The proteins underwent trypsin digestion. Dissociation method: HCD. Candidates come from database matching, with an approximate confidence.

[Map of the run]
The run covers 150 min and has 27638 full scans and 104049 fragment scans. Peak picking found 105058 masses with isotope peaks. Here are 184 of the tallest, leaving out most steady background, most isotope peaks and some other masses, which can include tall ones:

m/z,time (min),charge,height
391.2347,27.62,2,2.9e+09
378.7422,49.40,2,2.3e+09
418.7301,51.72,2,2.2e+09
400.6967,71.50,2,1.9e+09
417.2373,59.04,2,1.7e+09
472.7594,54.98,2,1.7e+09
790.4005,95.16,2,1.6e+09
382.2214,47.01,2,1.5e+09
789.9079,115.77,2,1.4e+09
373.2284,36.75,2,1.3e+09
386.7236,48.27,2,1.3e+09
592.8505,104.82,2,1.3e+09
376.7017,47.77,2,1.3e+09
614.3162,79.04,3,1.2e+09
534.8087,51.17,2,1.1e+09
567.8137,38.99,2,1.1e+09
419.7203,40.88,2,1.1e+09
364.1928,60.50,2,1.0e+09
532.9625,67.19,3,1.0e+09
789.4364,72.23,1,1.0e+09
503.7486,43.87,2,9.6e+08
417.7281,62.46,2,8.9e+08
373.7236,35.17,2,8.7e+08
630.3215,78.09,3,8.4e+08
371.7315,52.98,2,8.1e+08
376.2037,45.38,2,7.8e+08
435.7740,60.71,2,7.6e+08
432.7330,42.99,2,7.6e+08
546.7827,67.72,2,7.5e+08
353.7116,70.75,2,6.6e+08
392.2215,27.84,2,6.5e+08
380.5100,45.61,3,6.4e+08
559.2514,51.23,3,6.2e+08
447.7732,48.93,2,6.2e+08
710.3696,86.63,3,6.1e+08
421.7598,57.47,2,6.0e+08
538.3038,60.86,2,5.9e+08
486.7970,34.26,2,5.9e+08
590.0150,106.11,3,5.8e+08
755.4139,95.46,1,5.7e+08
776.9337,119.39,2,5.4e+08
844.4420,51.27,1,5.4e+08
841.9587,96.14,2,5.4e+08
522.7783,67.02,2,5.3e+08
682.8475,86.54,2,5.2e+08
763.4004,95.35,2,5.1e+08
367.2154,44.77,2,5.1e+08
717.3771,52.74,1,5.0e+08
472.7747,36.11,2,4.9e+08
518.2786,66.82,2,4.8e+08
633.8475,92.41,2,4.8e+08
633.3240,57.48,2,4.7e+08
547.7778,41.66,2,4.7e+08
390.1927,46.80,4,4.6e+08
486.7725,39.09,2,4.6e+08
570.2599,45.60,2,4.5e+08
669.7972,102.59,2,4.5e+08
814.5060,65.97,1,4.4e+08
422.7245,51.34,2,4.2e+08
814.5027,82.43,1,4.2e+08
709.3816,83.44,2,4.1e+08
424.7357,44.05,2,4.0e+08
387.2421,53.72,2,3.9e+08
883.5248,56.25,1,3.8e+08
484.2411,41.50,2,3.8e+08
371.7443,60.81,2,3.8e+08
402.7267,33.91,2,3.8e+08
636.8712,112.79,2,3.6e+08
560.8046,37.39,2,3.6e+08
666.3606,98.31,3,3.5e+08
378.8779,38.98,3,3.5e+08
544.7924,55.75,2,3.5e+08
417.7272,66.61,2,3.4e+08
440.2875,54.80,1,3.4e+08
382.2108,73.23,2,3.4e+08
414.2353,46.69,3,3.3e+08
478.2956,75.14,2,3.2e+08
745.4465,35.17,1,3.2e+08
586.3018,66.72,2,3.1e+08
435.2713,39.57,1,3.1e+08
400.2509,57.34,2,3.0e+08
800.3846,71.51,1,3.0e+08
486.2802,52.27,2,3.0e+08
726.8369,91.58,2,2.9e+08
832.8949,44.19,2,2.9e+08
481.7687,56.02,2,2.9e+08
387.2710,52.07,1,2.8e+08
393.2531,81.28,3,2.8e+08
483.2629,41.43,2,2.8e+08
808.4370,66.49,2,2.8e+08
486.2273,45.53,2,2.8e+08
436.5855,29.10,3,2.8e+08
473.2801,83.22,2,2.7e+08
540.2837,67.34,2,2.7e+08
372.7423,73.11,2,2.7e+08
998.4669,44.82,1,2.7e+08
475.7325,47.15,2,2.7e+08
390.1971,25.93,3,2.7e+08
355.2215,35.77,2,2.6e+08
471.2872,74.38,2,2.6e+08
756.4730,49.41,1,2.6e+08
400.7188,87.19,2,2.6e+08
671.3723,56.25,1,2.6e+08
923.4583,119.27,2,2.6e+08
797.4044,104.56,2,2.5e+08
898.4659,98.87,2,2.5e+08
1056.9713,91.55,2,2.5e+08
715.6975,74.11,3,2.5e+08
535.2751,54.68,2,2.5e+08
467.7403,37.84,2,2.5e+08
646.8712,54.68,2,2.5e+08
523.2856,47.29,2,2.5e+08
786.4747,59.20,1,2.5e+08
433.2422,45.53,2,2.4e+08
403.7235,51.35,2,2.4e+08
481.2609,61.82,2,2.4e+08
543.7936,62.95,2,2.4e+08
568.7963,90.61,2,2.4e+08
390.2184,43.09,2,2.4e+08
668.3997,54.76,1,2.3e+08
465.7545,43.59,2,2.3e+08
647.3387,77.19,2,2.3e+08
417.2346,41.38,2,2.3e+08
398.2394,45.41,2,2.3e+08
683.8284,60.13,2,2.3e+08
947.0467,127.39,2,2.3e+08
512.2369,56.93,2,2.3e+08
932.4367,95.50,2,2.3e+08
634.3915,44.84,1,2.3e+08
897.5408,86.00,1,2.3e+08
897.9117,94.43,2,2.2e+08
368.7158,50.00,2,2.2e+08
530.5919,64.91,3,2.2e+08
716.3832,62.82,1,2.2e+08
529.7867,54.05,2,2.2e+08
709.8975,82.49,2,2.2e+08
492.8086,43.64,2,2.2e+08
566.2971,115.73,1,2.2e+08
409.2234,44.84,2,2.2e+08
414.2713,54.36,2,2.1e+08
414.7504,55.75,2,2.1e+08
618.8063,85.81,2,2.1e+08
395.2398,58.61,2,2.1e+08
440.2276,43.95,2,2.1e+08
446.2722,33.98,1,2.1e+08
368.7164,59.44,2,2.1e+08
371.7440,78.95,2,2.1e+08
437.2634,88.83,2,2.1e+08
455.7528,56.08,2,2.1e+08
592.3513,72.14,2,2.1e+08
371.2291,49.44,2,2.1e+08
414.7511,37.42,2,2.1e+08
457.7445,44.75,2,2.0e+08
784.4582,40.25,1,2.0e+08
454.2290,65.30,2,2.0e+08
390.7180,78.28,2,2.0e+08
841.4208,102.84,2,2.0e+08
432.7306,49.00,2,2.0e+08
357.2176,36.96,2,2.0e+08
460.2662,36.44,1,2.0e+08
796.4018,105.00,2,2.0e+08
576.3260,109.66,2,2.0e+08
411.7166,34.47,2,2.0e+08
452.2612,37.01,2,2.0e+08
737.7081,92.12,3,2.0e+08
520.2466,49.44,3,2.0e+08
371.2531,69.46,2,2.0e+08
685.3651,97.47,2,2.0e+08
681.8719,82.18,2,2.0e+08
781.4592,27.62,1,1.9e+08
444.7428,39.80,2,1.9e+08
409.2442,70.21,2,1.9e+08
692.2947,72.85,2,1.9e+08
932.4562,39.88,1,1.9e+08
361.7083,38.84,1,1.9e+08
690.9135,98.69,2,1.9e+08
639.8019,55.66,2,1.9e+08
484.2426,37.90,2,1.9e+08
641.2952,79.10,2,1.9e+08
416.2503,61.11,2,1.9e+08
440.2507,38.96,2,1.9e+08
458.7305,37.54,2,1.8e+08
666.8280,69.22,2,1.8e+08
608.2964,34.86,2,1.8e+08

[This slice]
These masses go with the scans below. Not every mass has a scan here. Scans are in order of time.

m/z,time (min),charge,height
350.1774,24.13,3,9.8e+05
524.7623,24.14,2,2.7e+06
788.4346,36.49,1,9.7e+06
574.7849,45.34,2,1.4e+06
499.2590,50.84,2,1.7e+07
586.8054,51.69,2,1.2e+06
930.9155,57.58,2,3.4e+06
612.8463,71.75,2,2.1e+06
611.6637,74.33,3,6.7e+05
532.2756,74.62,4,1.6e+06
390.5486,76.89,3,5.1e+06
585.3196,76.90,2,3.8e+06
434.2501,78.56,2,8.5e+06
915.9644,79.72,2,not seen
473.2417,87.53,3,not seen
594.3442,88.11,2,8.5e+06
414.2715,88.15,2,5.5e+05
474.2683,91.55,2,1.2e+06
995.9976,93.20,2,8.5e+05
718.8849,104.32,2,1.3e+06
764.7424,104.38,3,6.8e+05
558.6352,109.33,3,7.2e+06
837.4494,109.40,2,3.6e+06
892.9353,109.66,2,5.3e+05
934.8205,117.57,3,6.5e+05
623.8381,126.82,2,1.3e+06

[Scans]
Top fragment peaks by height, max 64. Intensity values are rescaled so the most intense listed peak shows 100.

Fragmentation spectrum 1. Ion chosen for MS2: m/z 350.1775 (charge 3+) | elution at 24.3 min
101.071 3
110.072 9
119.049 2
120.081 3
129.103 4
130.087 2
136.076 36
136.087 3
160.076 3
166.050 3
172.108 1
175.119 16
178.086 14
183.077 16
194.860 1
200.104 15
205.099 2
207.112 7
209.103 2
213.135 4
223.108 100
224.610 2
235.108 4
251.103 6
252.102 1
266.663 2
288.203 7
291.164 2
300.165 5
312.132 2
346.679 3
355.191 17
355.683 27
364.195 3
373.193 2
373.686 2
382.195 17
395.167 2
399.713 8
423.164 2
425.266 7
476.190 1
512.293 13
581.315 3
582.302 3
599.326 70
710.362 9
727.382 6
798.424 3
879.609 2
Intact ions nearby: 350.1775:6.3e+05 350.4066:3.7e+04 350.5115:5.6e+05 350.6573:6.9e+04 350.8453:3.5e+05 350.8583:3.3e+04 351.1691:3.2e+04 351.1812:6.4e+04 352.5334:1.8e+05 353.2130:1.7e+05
Candidate: SYAQSSHIR
Probability: 0.99
Runners-up: none found
Annotation: 101.071: imm Q, 110.072: imm H, 136.076: imm Y, 172.108: internal-AQ-CO, 175.119: y1, 200.104: internal-AQ, 207.112: internal-YA-CO, 213.135: y3^2, 223.108: a2, 235.108: internal-YA, 251.103: b2, 288.203: y2, 291.164: y5-H2O^2, 300.165: y5^2, 312.132: internal-SSH, 355.191: y6-H2O^2, 355.683: y6-NH3^2, 364.195: y6^2, 399.713: y7^2, 425.266: y3, 512.293: y4, 581.315: y5-H2O, 582.302: y5-NH3, 599.326: y5, 710.362: y6-NH3, 727.382: y6, 798.424: y7

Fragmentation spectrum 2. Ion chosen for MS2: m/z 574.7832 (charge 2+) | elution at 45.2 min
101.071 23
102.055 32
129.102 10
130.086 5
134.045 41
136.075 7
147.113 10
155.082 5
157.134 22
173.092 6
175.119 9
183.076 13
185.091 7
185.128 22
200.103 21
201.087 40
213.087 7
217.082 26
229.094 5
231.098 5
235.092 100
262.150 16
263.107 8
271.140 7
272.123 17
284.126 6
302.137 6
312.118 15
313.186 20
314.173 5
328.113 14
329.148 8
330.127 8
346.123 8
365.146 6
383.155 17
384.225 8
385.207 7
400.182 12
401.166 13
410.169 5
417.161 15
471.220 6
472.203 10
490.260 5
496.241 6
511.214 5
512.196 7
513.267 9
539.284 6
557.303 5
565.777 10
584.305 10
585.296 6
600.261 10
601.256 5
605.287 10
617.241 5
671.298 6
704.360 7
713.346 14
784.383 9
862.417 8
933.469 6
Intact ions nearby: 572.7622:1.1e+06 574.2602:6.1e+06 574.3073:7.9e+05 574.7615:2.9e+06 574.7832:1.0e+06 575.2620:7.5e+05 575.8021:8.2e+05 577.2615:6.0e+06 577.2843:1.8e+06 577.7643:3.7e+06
Candidate: QSAGTVDLDSR
Probability: 0.90
Runners-up: none found
Annotation: 101.071: a1, 175.119: y1, 262.150: y2, 490.260: y4, 565.777: precursor-H2O^2, 605.287: y5, 704.360: y6, 862.417: y8, 933.469: y9

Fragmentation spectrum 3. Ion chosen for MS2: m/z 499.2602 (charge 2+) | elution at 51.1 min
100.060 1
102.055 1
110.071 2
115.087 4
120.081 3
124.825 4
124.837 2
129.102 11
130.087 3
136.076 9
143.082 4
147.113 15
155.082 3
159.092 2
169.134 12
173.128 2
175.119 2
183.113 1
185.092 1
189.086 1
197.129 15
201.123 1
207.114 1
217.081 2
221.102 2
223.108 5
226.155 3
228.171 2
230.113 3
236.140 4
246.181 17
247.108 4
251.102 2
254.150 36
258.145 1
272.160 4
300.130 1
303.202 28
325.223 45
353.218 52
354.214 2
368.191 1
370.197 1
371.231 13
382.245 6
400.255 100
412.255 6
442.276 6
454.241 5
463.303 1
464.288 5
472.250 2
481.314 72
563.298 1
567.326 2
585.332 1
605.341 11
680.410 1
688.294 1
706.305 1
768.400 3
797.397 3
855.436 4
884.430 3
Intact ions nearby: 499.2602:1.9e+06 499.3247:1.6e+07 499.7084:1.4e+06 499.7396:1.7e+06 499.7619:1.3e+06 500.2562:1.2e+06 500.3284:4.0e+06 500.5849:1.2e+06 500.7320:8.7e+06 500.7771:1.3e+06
Candidate: LSAYLESSK
Probability: 0.90
Runners-up: none found
Annotation: 102.055: imm E, 129.102: y1-H2O, 130.087: y1-NH3, 136.076: imm Y, 147.113: y1, 173.128: a2, 183.113: b2-H2O, 201.123: b2, 254.150: b3-H2O, 272.160: b3, 563.298: y5, 797.397: y7, 884.430: y8

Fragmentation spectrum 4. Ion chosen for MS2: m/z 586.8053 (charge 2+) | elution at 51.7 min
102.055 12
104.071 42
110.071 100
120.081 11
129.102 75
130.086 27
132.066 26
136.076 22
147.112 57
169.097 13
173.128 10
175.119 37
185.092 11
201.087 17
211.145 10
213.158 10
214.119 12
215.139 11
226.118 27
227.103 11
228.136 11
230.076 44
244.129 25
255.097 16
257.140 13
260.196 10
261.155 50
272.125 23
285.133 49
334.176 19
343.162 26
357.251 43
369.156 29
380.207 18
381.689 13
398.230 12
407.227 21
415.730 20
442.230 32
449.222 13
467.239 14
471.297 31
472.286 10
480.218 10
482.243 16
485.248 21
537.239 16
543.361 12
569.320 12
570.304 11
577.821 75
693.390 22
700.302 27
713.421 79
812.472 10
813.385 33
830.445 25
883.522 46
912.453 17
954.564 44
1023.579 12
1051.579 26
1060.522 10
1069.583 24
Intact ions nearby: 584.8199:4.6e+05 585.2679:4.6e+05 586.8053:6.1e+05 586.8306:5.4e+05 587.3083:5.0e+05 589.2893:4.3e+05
Candidate: DNIHGYLVNK
Probability: 0.99
Runners-up: none found
Annotation: 110.071: imm H, 129.102: y1-H2O, 130.086: y1-NH3, 136.076: imm Y, 147.112: y1, 230.076: b2, 244.129: y2-NH3, 261.155: y2, 334.176: internal-GYL, 343.162: b3, 415.730: y7^2, 480.218: b4, 537.239: b5, 693.390: y6, 700.302: b6, 813.385: b7, 830.445: y7, 912.453: b8

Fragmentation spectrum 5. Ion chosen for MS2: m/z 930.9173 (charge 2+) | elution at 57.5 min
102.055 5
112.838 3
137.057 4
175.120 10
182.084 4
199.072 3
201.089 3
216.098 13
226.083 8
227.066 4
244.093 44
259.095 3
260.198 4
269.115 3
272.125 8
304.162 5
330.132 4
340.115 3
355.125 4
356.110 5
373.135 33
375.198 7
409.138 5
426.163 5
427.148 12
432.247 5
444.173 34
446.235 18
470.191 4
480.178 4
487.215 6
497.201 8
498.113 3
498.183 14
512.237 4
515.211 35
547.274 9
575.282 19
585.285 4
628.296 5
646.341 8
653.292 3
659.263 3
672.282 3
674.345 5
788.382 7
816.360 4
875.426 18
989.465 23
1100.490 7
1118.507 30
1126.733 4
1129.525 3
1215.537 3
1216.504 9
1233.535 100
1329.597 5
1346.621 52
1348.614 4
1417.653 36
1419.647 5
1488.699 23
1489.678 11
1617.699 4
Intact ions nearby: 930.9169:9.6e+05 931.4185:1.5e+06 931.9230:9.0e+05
Candidate: NEEAAIDENSNVEAAER
Probability: 0.99
Runners-up: none found
Annotation: 102.055: imm E, 175.120: y1, 201.089: internal-EA, 216.098: a2, 226.083: b2-H2O, 227.066: b2-NH3, 244.093: b2, 259.095: internal-EE, 272.125: internal-EAA, 304.162: y2, 330.132: internal-EEA, 355.125: b3-H2O, 356.110: b3-NH3, 373.135: b3, 375.198: y3, 426.163: b4-H2O, 427.148: b4-NH3, 444.173: b4, 446.235: y4, 487.215: a5, 497.201: b5-H2O, 498.183: b5-NH3, 515.211: b5, 575.282: y5, 628.296: b6, 674.345: y6, 788.382: y7, 875.426: y8, 989.465: y9, 1100.490: y10-H2O, 1118.507: y10, 1215.537: y11-H2O, 1216.504: y11-NH3, 1233.535: y11, 1329.597: y12-NH3, 1346.621: y12, 1417.653: y13, 1488.699: y14

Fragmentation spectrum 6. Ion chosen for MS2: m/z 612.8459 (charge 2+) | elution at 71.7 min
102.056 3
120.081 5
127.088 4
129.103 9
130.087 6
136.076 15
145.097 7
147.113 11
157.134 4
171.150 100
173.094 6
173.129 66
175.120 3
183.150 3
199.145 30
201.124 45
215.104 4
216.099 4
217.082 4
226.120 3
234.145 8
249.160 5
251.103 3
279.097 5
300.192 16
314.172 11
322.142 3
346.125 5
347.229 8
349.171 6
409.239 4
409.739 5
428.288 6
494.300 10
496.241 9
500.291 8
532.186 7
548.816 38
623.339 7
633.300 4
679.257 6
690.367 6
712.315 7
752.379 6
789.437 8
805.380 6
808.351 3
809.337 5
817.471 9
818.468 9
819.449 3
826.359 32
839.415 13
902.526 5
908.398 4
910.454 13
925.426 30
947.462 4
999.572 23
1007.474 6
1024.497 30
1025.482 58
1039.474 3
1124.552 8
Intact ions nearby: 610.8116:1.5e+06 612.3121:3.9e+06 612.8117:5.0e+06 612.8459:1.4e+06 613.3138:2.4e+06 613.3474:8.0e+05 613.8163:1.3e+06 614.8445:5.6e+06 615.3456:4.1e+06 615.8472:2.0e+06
Candidate: AGPPLVAEETIK
Probability: 0.90
Runners-up: none found
Annotation: 102.056: imm E, 129.103: y1-H2O, 130.087: y1-NH3, 147.113: y1, 226.120: b3, 500.291: y9^2, 548.816: y10^2, 690.367: y6, 789.437: y7, 902.526: y8, 999.572: y9

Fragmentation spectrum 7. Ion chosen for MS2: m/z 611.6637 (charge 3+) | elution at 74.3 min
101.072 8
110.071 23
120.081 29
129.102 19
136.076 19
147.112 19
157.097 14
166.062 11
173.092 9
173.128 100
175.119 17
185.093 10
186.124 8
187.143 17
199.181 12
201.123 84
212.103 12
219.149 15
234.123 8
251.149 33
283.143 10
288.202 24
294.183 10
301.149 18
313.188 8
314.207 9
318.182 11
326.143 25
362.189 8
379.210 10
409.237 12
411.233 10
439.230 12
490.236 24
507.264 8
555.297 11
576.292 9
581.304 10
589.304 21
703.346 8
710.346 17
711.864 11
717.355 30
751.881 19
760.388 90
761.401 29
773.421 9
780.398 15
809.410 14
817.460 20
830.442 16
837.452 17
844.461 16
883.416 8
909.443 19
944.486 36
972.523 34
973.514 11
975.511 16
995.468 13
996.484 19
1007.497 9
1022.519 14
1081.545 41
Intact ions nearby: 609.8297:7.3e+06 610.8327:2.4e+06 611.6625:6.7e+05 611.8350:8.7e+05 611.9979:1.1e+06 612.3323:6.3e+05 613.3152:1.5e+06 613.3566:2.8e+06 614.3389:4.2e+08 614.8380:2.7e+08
Candidate: SLIPNNIHNLQVSNNR
Probability: 0.99
Runners-up: none found
Annotation: 101.072: imm Q, 110.071: imm H, 173.128: a2, 175.119: y1, 201.123: b2, 212.103: internal-PN, 251.149: internal-IH, 301.149: internal-VSN, 314.207: b3, 326.143: internal-PNN, 439.230: internal-IPNN, 490.236: y4, 507.264: y13^3, 576.292: internal-PNNIH, 589.304: y5, 703.346: y12-NH3^2, 711.864: y12^2, 717.355: y6, 751.881: y13-NH3^2, 760.388: y13^2, 830.442: y7, 944.486: y8, 1081.545: y9

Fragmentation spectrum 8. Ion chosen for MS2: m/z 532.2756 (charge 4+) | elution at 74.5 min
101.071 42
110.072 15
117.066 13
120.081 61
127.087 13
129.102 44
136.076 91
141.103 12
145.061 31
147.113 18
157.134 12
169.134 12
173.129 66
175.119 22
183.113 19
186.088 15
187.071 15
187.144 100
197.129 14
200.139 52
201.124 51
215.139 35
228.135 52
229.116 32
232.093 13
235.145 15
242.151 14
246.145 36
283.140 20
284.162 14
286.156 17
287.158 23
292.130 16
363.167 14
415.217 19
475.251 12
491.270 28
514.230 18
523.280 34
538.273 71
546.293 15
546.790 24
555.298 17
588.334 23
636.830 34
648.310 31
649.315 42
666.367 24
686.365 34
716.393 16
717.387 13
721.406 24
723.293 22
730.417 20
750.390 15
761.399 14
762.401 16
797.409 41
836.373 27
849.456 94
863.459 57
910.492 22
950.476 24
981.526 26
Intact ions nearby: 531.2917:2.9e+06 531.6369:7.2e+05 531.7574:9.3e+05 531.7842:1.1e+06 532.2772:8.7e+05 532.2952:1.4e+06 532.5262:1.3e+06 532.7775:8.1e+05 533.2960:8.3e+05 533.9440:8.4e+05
Candidate: SGSPANLQVYQAIMKPHER
Probability: 0.99
Runners-up: none found
Annotation: 101.071: imm Q, 110.072: imm H, 117.066: a2, 136.076: imm Y, 145.061: b2, 175.119: y1, 232.093: b3, 283.140: internal-PAN, 363.167: internal-YQA, 491.270: y8^2, 514.230: b6, 538.273: y4, 546.293: y9-H2O^2, 546.790: y9-NH3^2, 555.298: y9^2, 636.830: y10^2, 666.367: y5, 686.365: y11^2, 750.390: y12^2, 797.409: y6, 910.492: y7, 981.526: y8

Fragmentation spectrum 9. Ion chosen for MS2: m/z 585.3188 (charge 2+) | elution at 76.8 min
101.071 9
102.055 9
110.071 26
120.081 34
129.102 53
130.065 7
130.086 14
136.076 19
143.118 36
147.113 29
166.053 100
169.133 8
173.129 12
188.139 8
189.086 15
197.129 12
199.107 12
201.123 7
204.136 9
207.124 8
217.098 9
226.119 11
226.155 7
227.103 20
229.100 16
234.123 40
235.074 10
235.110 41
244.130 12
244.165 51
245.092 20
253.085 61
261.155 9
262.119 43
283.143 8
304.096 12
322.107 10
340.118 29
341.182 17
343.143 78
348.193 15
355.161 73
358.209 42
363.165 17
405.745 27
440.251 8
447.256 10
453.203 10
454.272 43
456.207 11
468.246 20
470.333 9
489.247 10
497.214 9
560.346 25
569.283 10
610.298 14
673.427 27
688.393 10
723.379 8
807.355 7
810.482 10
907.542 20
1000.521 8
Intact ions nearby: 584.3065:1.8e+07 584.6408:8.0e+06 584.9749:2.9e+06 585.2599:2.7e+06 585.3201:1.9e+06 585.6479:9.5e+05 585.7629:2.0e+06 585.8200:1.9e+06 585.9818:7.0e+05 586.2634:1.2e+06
Candidate: DFPHLIVSNK
Probability: 0.99
Runners-up: none found
Annotation: 110.071: imm H, 120.081: imm F, 129.102: y1-H2O, 130.086: y1-NH3, 147.113: y1, 235.110: a2, 244.130: y2-NH3, 245.092: b2-H2O, 261.155: y2, 405.745: y7^2, 447.256: y4, 454.272: y8^2, 497.214: b4, 560.346: y5, 610.298: b5, 673.427: y6, 723.379: b6, 810.482: y7, 907.542: y8

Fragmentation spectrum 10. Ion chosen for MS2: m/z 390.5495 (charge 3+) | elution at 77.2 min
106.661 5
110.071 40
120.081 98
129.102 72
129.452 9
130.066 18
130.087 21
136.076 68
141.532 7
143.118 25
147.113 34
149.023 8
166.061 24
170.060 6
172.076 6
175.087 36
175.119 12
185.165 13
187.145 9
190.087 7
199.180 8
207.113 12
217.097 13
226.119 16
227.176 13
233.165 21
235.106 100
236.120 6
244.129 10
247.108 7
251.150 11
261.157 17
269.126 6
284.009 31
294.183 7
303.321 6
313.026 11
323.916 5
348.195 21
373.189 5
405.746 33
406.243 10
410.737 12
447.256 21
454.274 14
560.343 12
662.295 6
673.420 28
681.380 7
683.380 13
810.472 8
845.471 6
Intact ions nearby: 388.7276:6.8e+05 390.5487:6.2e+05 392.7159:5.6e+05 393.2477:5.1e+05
The same neutral mass as scan 9, in a different charge state and at about the same time. Recurring here: scan 9's y1, y2, y4, y5, y6, y7, y7^2 and y8^2.
Candidate: DFPHLIVSNK
Probability: 0.99
Runners-up: none found
Annotation: 110.071: imm H, 120.081: imm F, 129.102: y1-H2O, 130.087: y1-NH3, 147.113: y1, 199.180: internal-LI-CO, 227.176: internal-LI, 235.106: a2, 244.129: y2-NH3, 251.150: internal-HL, 261.157: y2, 405.746: y7^2, 447.256: y4, 454.274: y8^2, 560.343: y5, 673.420: y6, 810.472: y7

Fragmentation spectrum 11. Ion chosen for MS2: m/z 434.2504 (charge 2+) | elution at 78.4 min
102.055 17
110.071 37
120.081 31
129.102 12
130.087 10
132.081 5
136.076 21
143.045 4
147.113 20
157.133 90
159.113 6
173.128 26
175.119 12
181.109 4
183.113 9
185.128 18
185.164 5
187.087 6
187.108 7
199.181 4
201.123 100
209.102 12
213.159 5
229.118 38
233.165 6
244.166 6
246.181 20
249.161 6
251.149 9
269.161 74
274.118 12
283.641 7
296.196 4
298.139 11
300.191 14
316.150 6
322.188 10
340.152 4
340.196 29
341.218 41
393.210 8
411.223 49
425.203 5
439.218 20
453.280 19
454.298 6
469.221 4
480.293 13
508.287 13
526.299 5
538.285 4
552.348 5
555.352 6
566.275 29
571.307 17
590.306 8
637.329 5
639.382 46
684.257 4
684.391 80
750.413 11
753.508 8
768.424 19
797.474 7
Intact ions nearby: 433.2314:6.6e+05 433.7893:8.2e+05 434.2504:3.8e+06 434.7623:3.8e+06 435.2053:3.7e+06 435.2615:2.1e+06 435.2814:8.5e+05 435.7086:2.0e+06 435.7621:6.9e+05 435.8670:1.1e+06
Candidate: VESVLAHL
Probability: 0.99
Runners-up: none found
Annotation: 102.055: imm E, 110.071: imm H, 201.123: a2, 229.118: b2, 251.149: y2-H2O, 269.161: y2, 298.139: b3-H2O, 300.191: internal-SVL, 316.150: b3, 322.188: y3-H2O, 340.196: y3, 453.280: y4, 552.348: y5, 639.382: y6, 750.413: y7-H2O, 768.424: y7

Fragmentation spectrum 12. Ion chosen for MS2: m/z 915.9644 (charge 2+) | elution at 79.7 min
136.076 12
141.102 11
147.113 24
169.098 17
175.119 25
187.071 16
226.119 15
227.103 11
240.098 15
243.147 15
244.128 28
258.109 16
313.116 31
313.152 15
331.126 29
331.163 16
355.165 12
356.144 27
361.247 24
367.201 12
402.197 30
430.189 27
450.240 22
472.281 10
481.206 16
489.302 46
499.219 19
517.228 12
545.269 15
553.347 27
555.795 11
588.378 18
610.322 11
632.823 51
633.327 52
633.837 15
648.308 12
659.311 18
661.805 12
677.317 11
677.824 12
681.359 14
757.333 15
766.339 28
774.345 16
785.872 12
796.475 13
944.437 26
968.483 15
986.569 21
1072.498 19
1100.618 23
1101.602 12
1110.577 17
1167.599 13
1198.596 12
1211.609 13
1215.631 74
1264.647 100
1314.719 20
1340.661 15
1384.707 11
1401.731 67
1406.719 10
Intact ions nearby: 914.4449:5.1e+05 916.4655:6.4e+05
Candidate: ADSGVSVDNGNNLVQTIK
Probability: 0.99
Runners-up: none found
Annotation: 147.113: y1, 187.071: b2, 226.119: internal-SGV-H2O, 244.128: internal-SGV, 313.116: b4-H2O, 331.126: b4, 331.163: internal-SGVS, 361.247: y3, 402.197: a5, 430.189: b5, 472.281: y4-NH3, 489.302: y4, 499.219: b6-H2O, 517.228: b6, 588.378: y5, 986.569: y9, 1100.618: y10, 1198.596: y11-NH3, 1215.631: y11, 1314.719: y12, 1384.707: y13-NH3, 1401.731: y13

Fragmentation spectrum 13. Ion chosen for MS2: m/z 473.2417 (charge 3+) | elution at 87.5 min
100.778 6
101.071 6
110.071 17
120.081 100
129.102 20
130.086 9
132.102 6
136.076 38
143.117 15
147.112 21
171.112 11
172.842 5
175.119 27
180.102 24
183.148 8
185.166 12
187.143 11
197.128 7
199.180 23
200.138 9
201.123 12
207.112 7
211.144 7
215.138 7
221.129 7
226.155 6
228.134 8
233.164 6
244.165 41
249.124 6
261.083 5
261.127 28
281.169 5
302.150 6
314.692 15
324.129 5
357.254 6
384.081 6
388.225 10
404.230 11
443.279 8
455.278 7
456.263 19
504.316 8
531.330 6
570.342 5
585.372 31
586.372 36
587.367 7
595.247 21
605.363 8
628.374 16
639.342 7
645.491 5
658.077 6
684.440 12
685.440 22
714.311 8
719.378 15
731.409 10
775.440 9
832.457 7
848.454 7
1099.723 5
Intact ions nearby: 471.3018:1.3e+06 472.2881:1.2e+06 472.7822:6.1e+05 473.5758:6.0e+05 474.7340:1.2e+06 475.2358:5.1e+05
Candidate: AHDVDGFATFIPK
Probability: 0.99
Runners-up: none found
Annotation: 110.071: imm H, 120.081: imm F, 129.102: y1-H2O, 130.086: y1-NH3, 147.112: y1, 226.155: y2-H2O, 244.165: y2, 324.129: b3, 504.316: y4, 595.247: b6, 605.363: y5

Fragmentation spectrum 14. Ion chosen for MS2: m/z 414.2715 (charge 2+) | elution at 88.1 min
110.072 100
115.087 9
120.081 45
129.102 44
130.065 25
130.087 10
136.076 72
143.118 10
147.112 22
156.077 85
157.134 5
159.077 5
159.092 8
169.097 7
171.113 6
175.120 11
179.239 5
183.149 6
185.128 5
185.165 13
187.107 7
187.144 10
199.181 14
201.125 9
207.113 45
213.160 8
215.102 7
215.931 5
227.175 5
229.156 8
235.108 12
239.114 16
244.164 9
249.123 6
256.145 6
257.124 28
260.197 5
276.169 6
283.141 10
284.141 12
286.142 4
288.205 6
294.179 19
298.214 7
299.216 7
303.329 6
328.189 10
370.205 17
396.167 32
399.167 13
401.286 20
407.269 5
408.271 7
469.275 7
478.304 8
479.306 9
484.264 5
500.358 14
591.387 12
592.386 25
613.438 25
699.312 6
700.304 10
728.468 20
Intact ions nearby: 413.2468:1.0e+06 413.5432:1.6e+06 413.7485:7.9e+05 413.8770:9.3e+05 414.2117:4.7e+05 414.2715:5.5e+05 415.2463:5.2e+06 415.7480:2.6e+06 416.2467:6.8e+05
Candidate: VDLVLIR
Probability: 0.90
Runners-up: none found
Annotation: 175.120: y1, 187.107: a2, 215.102: b2, 288.205: y2, 328.189: b3, 401.286: y3, 500.358: y4, 613.438: y5, 728.468: y6

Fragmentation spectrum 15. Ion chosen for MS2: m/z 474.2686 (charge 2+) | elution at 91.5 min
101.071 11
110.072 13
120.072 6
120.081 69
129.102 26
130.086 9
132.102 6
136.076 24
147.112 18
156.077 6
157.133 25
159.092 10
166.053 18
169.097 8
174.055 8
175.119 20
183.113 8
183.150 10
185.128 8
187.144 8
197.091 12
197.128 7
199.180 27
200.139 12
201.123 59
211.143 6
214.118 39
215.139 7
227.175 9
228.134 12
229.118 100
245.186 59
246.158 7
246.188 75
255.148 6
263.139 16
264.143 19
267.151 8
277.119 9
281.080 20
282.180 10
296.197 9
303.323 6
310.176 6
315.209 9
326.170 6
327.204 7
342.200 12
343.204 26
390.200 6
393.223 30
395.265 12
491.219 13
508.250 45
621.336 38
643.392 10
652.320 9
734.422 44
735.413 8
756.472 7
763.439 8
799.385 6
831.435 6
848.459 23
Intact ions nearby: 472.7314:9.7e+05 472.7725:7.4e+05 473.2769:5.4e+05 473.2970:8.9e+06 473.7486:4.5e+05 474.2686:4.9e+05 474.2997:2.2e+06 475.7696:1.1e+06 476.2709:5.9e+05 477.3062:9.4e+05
Candidate: VNLIDFAR
Probability: 0.99
Runners-up: none found
Annotation: 120.081: imm F, 175.119: y1, 197.091: b2-NH3, 214.118: b2, 246.158: y2, 310.176: b3-NH3, 327.204: b3, 342.200: internal-LID, 393.223: y3, 491.219: y4-NH3, 508.250: y4, 621.336: y5, 734.422: y6, 831.435: y7-NH3, 848.459: y7

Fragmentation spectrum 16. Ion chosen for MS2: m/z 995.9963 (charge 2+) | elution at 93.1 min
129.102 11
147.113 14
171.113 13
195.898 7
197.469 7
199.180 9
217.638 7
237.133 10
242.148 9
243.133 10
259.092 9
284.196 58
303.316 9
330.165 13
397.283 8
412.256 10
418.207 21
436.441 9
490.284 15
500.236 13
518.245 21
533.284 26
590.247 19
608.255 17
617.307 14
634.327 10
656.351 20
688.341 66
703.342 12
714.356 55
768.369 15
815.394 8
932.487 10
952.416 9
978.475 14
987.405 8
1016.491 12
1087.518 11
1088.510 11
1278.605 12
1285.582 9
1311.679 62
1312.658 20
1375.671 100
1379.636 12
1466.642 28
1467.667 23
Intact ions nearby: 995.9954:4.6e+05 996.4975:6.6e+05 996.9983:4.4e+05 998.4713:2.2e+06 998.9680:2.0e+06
Candidate: GLILQSYEANSTPAQHVY
Probability: 0.99
Runners-up: none found
Annotation: 171.113: b2, 284.196: b3, 397.283: b4, 418.207: y3, 500.236: y9-NH3^2, 533.284: internal-PAQHV, 617.307: y5, 714.356: y6, 815.394: y7, 1016.491: y9, 1087.518: y10, 1379.636: y12, 1466.642: y13

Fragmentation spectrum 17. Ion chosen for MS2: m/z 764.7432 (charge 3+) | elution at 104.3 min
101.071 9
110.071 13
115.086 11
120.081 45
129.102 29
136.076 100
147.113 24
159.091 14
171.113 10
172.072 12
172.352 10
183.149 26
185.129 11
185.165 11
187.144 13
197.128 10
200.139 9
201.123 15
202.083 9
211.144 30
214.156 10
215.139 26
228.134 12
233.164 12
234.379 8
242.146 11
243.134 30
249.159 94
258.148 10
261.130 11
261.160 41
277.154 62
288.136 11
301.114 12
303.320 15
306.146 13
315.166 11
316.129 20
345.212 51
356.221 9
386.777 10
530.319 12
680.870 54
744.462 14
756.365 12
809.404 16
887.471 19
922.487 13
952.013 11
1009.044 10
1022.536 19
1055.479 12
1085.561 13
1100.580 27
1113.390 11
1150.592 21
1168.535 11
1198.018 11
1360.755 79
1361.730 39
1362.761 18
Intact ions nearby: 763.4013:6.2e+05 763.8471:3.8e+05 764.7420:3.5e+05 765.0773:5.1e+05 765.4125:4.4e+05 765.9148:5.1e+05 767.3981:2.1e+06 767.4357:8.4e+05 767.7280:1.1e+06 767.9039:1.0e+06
Candidate: LYLELNGEPLQDYTLGKPTK
Probability: 0.99
Runners-up: none found
Annotation: 101.071: imm Q, 129.102: y1-H2O, 136.076: imm Y, 147.113: y1, 171.113: internal-LG, 172.072: internal-NG, 183.149: internal-PL-CO, 187.144: internal-TL-CO, 197.128: internal-TL-H2O, 200.139: internal-LN-CO, 211.144: internal-PL, 215.139: internal-TL, 228.134: internal-LN, 243.134: internal-LE, 249.159: a2, 277.154: b2, 301.114: internal-NGE, 345.212: y3, 530.319: y5, 680.870: y12^2, 744.462: y7, 887.471: y16^2, 952.013: y17^2, 1022.536: y9, 1150.592: y10, 1360.755: y12

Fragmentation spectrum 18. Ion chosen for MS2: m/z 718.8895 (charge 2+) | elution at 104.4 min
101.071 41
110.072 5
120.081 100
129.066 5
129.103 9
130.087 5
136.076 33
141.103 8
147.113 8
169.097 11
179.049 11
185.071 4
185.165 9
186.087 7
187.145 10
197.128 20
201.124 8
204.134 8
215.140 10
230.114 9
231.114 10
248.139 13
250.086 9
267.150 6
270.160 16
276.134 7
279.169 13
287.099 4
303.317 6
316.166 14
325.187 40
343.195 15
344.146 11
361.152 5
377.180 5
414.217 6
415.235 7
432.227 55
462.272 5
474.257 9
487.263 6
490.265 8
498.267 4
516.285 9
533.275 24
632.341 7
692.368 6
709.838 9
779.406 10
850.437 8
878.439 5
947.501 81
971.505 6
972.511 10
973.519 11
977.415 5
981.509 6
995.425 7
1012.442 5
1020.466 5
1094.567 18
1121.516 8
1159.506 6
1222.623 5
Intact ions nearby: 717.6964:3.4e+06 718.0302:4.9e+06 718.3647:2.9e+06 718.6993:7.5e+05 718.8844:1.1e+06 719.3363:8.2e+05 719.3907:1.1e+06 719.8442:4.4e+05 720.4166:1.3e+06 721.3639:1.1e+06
Candidate: LTQFPAFVTPMGK
Probability: 0.90
Runners-up: none found
Annotation: 101.071: imm Q, 120.081: imm F, 129.103: y1-H2O, 130.087: y1-NH3, 141.103: internal-PA-CO, 147.113: y1, 169.097: internal-PA, 187.145: a2, 197.128: b2-H2O, 201.124: internal-VT, 204.134: y2, 215.140: b2, 230.114: internal-TQ, 248.139: internal-QF-CO, 276.134: internal-QF, 316.166: internal-FPA, 325.187: b3-H2O, 343.195: b3, 377.180: internal-TQF, 414.217: y4-H2O, 415.235: internal-PAFV, 432.227: y4, 462.272: a4, 474.257: y9^2, 490.265: b4, 516.285: internal-PAFVT, 533.275: y5, 632.341: y6, 779.406: y7, 850.437: y8, 947.501: y9, 1094.567: y10, 1222.623: y11

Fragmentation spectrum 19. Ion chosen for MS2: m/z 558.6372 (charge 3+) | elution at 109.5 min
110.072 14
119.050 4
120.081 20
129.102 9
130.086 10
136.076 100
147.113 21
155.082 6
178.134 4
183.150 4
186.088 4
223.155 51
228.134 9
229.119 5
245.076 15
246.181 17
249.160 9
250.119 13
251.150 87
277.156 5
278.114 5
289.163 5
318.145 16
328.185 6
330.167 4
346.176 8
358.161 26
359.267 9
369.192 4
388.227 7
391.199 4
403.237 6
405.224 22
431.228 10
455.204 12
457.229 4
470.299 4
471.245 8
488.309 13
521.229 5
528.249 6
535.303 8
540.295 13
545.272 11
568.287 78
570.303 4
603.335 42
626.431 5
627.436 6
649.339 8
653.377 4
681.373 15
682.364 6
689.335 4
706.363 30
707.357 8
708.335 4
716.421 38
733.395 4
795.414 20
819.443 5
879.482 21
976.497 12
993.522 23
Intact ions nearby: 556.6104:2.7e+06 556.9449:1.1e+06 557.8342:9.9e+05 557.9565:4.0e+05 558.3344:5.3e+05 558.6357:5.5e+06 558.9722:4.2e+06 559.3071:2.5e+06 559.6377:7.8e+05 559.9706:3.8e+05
Candidate: HIPGYINYLDELVK
Probability: 0.99
Runners-up: none found
Annotation: 110.072: imm H, 129.102: y1-H2O, 130.086: y1-NH3, 136.076: imm Y, 147.113: y1, 155.082: internal-PG, 223.155: a2, 228.134: internal-IN, 229.119: internal-LD, 245.076: internal-DE, 246.181: y2, 249.160: internal-YI-CO, 250.119: internal-NY-CO, 251.150: b2, 277.156: internal-YI, 278.114: internal-NY, 318.145: internal-PGY, 358.161: internal-LDE, 359.267: y3, 391.199: internal-YIN, 405.224: b4, 431.228: internal-IPGY, 457.229: internal-DELV, 470.299: y4-H2O, 471.245: internal-LDEL, 488.309: y4, 540.295: a5, 545.272: internal-PGYIN, 568.287: b5, 603.335: y5, 653.377: a6, 681.373: b6, 708.335: internal-PGYINY, 716.421: y6, 795.414: b7, 879.482: y7, 976.497: y8-NH3, 993.522: y8

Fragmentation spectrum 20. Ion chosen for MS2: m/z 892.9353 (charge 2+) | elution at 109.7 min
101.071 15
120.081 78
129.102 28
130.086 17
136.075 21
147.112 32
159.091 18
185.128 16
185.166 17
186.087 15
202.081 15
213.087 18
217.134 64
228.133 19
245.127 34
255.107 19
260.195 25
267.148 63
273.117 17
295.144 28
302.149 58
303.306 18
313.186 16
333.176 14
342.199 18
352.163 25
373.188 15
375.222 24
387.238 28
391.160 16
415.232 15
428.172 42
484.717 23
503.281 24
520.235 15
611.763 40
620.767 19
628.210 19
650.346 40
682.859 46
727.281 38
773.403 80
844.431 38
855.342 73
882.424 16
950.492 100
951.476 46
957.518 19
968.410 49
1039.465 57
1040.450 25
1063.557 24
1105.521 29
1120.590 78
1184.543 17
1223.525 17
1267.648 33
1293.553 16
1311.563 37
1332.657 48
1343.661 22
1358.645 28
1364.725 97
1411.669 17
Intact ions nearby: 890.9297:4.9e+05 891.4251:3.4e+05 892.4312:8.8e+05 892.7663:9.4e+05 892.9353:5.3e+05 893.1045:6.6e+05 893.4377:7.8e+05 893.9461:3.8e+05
Candidate: FFGTPDYLAPETIEGK
Probability: 0.90
Runners-up: none found
Annotation: 120.081: imm F, 129.102: y1-H2O, 130.086: y1-NH3, 136.075: imm Y, 147.112: y1, 267.148: a2, 295.144: b2, 333.176: y3, 352.163: b3, 773.403: y7, 844.431: y8, 957.518: y9, 1120.590: y10, 1332.657: y12
Probable second peptide in the scan: NTDHC(+57.02)VQLANSAPFGLGGSVFGADIK (3+, m/z 892.43): 260.195: y2, 375.222: y3, 503.281: y5, 628.210: b5, 650.346: y6, 727.281: b6, 855.342: b7, 950.492: y10, 1039.465: b9, 1311.563: b12

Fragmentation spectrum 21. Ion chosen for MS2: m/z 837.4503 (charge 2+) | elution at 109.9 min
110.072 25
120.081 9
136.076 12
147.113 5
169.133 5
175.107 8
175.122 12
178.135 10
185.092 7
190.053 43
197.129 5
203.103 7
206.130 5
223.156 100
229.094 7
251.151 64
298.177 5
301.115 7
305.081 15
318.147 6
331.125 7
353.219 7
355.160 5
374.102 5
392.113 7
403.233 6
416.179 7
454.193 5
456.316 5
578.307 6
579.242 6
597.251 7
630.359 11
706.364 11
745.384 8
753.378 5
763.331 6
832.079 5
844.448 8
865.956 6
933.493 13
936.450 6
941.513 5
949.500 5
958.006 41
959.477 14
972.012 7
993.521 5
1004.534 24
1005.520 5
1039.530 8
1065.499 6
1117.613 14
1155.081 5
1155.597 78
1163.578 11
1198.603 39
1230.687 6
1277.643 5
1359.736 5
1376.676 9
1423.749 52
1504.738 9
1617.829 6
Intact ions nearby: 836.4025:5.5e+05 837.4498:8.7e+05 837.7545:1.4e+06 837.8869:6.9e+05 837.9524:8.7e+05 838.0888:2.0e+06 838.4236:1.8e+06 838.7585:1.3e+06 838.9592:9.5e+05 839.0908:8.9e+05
Candidate: not identified

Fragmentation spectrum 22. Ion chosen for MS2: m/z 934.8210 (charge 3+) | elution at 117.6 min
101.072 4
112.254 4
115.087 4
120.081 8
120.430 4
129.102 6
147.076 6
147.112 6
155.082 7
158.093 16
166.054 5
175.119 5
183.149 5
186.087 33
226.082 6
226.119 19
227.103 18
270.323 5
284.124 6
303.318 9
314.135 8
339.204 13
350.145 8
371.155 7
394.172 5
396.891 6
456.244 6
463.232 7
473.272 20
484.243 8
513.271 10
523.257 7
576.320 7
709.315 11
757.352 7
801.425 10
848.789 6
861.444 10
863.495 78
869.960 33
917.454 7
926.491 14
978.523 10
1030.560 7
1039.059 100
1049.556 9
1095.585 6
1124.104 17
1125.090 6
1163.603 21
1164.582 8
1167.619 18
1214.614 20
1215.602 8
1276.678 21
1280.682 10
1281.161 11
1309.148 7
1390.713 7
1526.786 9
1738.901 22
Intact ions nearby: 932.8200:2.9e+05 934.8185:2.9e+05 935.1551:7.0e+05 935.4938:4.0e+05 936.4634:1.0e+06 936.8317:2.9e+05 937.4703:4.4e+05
Candidate: NAGPESGLPQIPDHLLNADPYITITR
Probability: 0.99
Runners-up: none found
Annotation: 101.072: imm Q, 155.082: internal-GP, 158.093: a2, 175.119: y1, 186.087: b2, 226.082: b3-NH3, 226.119: internal-PQ, 227.103: internal-PE, 284.124: internal-GPE, 314.135: internal-PES, 339.204: internal-LPQ, 350.145: internal-PDH, 371.155: internal-GPES, 463.232: internal-IPDH, 473.272: y4-NH3, 709.315: b8-NH3, 861.444: y15-NH3^2, 863.495: y7, 869.960: y15^2, 926.491: y16^2, 978.523: y8, 1030.560: y18-NH3^2, 1039.059: y18^2, 1049.556: y9, 1095.585: y19^2, 1124.104: y20^2, 1163.603: y10, 1167.619: y21^2, 1276.678: y11, 1280.682: y23^2, 1738.901: y15

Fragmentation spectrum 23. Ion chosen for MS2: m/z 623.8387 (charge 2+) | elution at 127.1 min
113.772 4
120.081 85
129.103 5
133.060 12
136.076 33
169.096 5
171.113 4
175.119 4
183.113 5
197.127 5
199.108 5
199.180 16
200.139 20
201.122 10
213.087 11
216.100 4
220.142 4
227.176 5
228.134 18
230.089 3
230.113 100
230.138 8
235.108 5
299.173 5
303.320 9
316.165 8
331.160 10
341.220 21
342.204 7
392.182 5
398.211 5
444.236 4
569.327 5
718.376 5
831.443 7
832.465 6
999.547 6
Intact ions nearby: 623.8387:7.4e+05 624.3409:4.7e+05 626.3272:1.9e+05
Candidate: NLILDYIATPN
Probability: 0.99
Runners-up: none found
Annotation: 133.060: y1, 136.076: imm Y, 171.113: internal-TP-CO, 199.108: internal-TP, 199.180: internal-LI-CO, 200.139: a2, 213.087: y2-NH3, 227.176: internal-LI, 228.134: b2, 230.113: y2, 331.160: y3, 341.220: b3, 342.204: internal-ILD, 392.182: internal-LDY, 569.327: b5, 999.547: b9-H2O

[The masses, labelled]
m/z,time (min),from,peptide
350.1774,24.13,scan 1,SYAQSSHIR
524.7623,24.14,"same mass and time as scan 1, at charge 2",SYAQSSHIR
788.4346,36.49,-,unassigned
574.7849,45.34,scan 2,QSAGTVDLDSR
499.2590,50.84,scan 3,LSAYLESSK
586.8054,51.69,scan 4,DNIHGYLVNK
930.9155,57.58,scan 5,NEEAAIDENSNVEAAER
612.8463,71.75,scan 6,AGPPLVAEETIK
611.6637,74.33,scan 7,SLIPNNIHNLQVSNNR
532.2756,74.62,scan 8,SGSPANLQVYQAIMKPHER
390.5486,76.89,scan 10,DFPHLIVSNK
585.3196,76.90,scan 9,DFPHLIVSNK
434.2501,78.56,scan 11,VESVLAHL
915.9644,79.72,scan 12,ADSGVSVDNGNNLVQTIK
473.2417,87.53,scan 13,AHDVDGFATFIPK
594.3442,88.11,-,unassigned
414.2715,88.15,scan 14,VDLVLIR
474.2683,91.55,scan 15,VNLIDFAR
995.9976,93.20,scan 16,GLILQSYEANSTPAQHVY
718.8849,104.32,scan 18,LTQFPAFVTPMGK
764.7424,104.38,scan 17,LYLELNGEPLQDYTLGKPTK
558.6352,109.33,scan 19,HIPGYINYLDELVK
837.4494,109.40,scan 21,unassigned
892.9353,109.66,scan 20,FFGTPDYLAPETIEGK
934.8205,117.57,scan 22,NAGPESGLPQIPDHLLNADPYITITR
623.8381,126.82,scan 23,NLILDYIATPN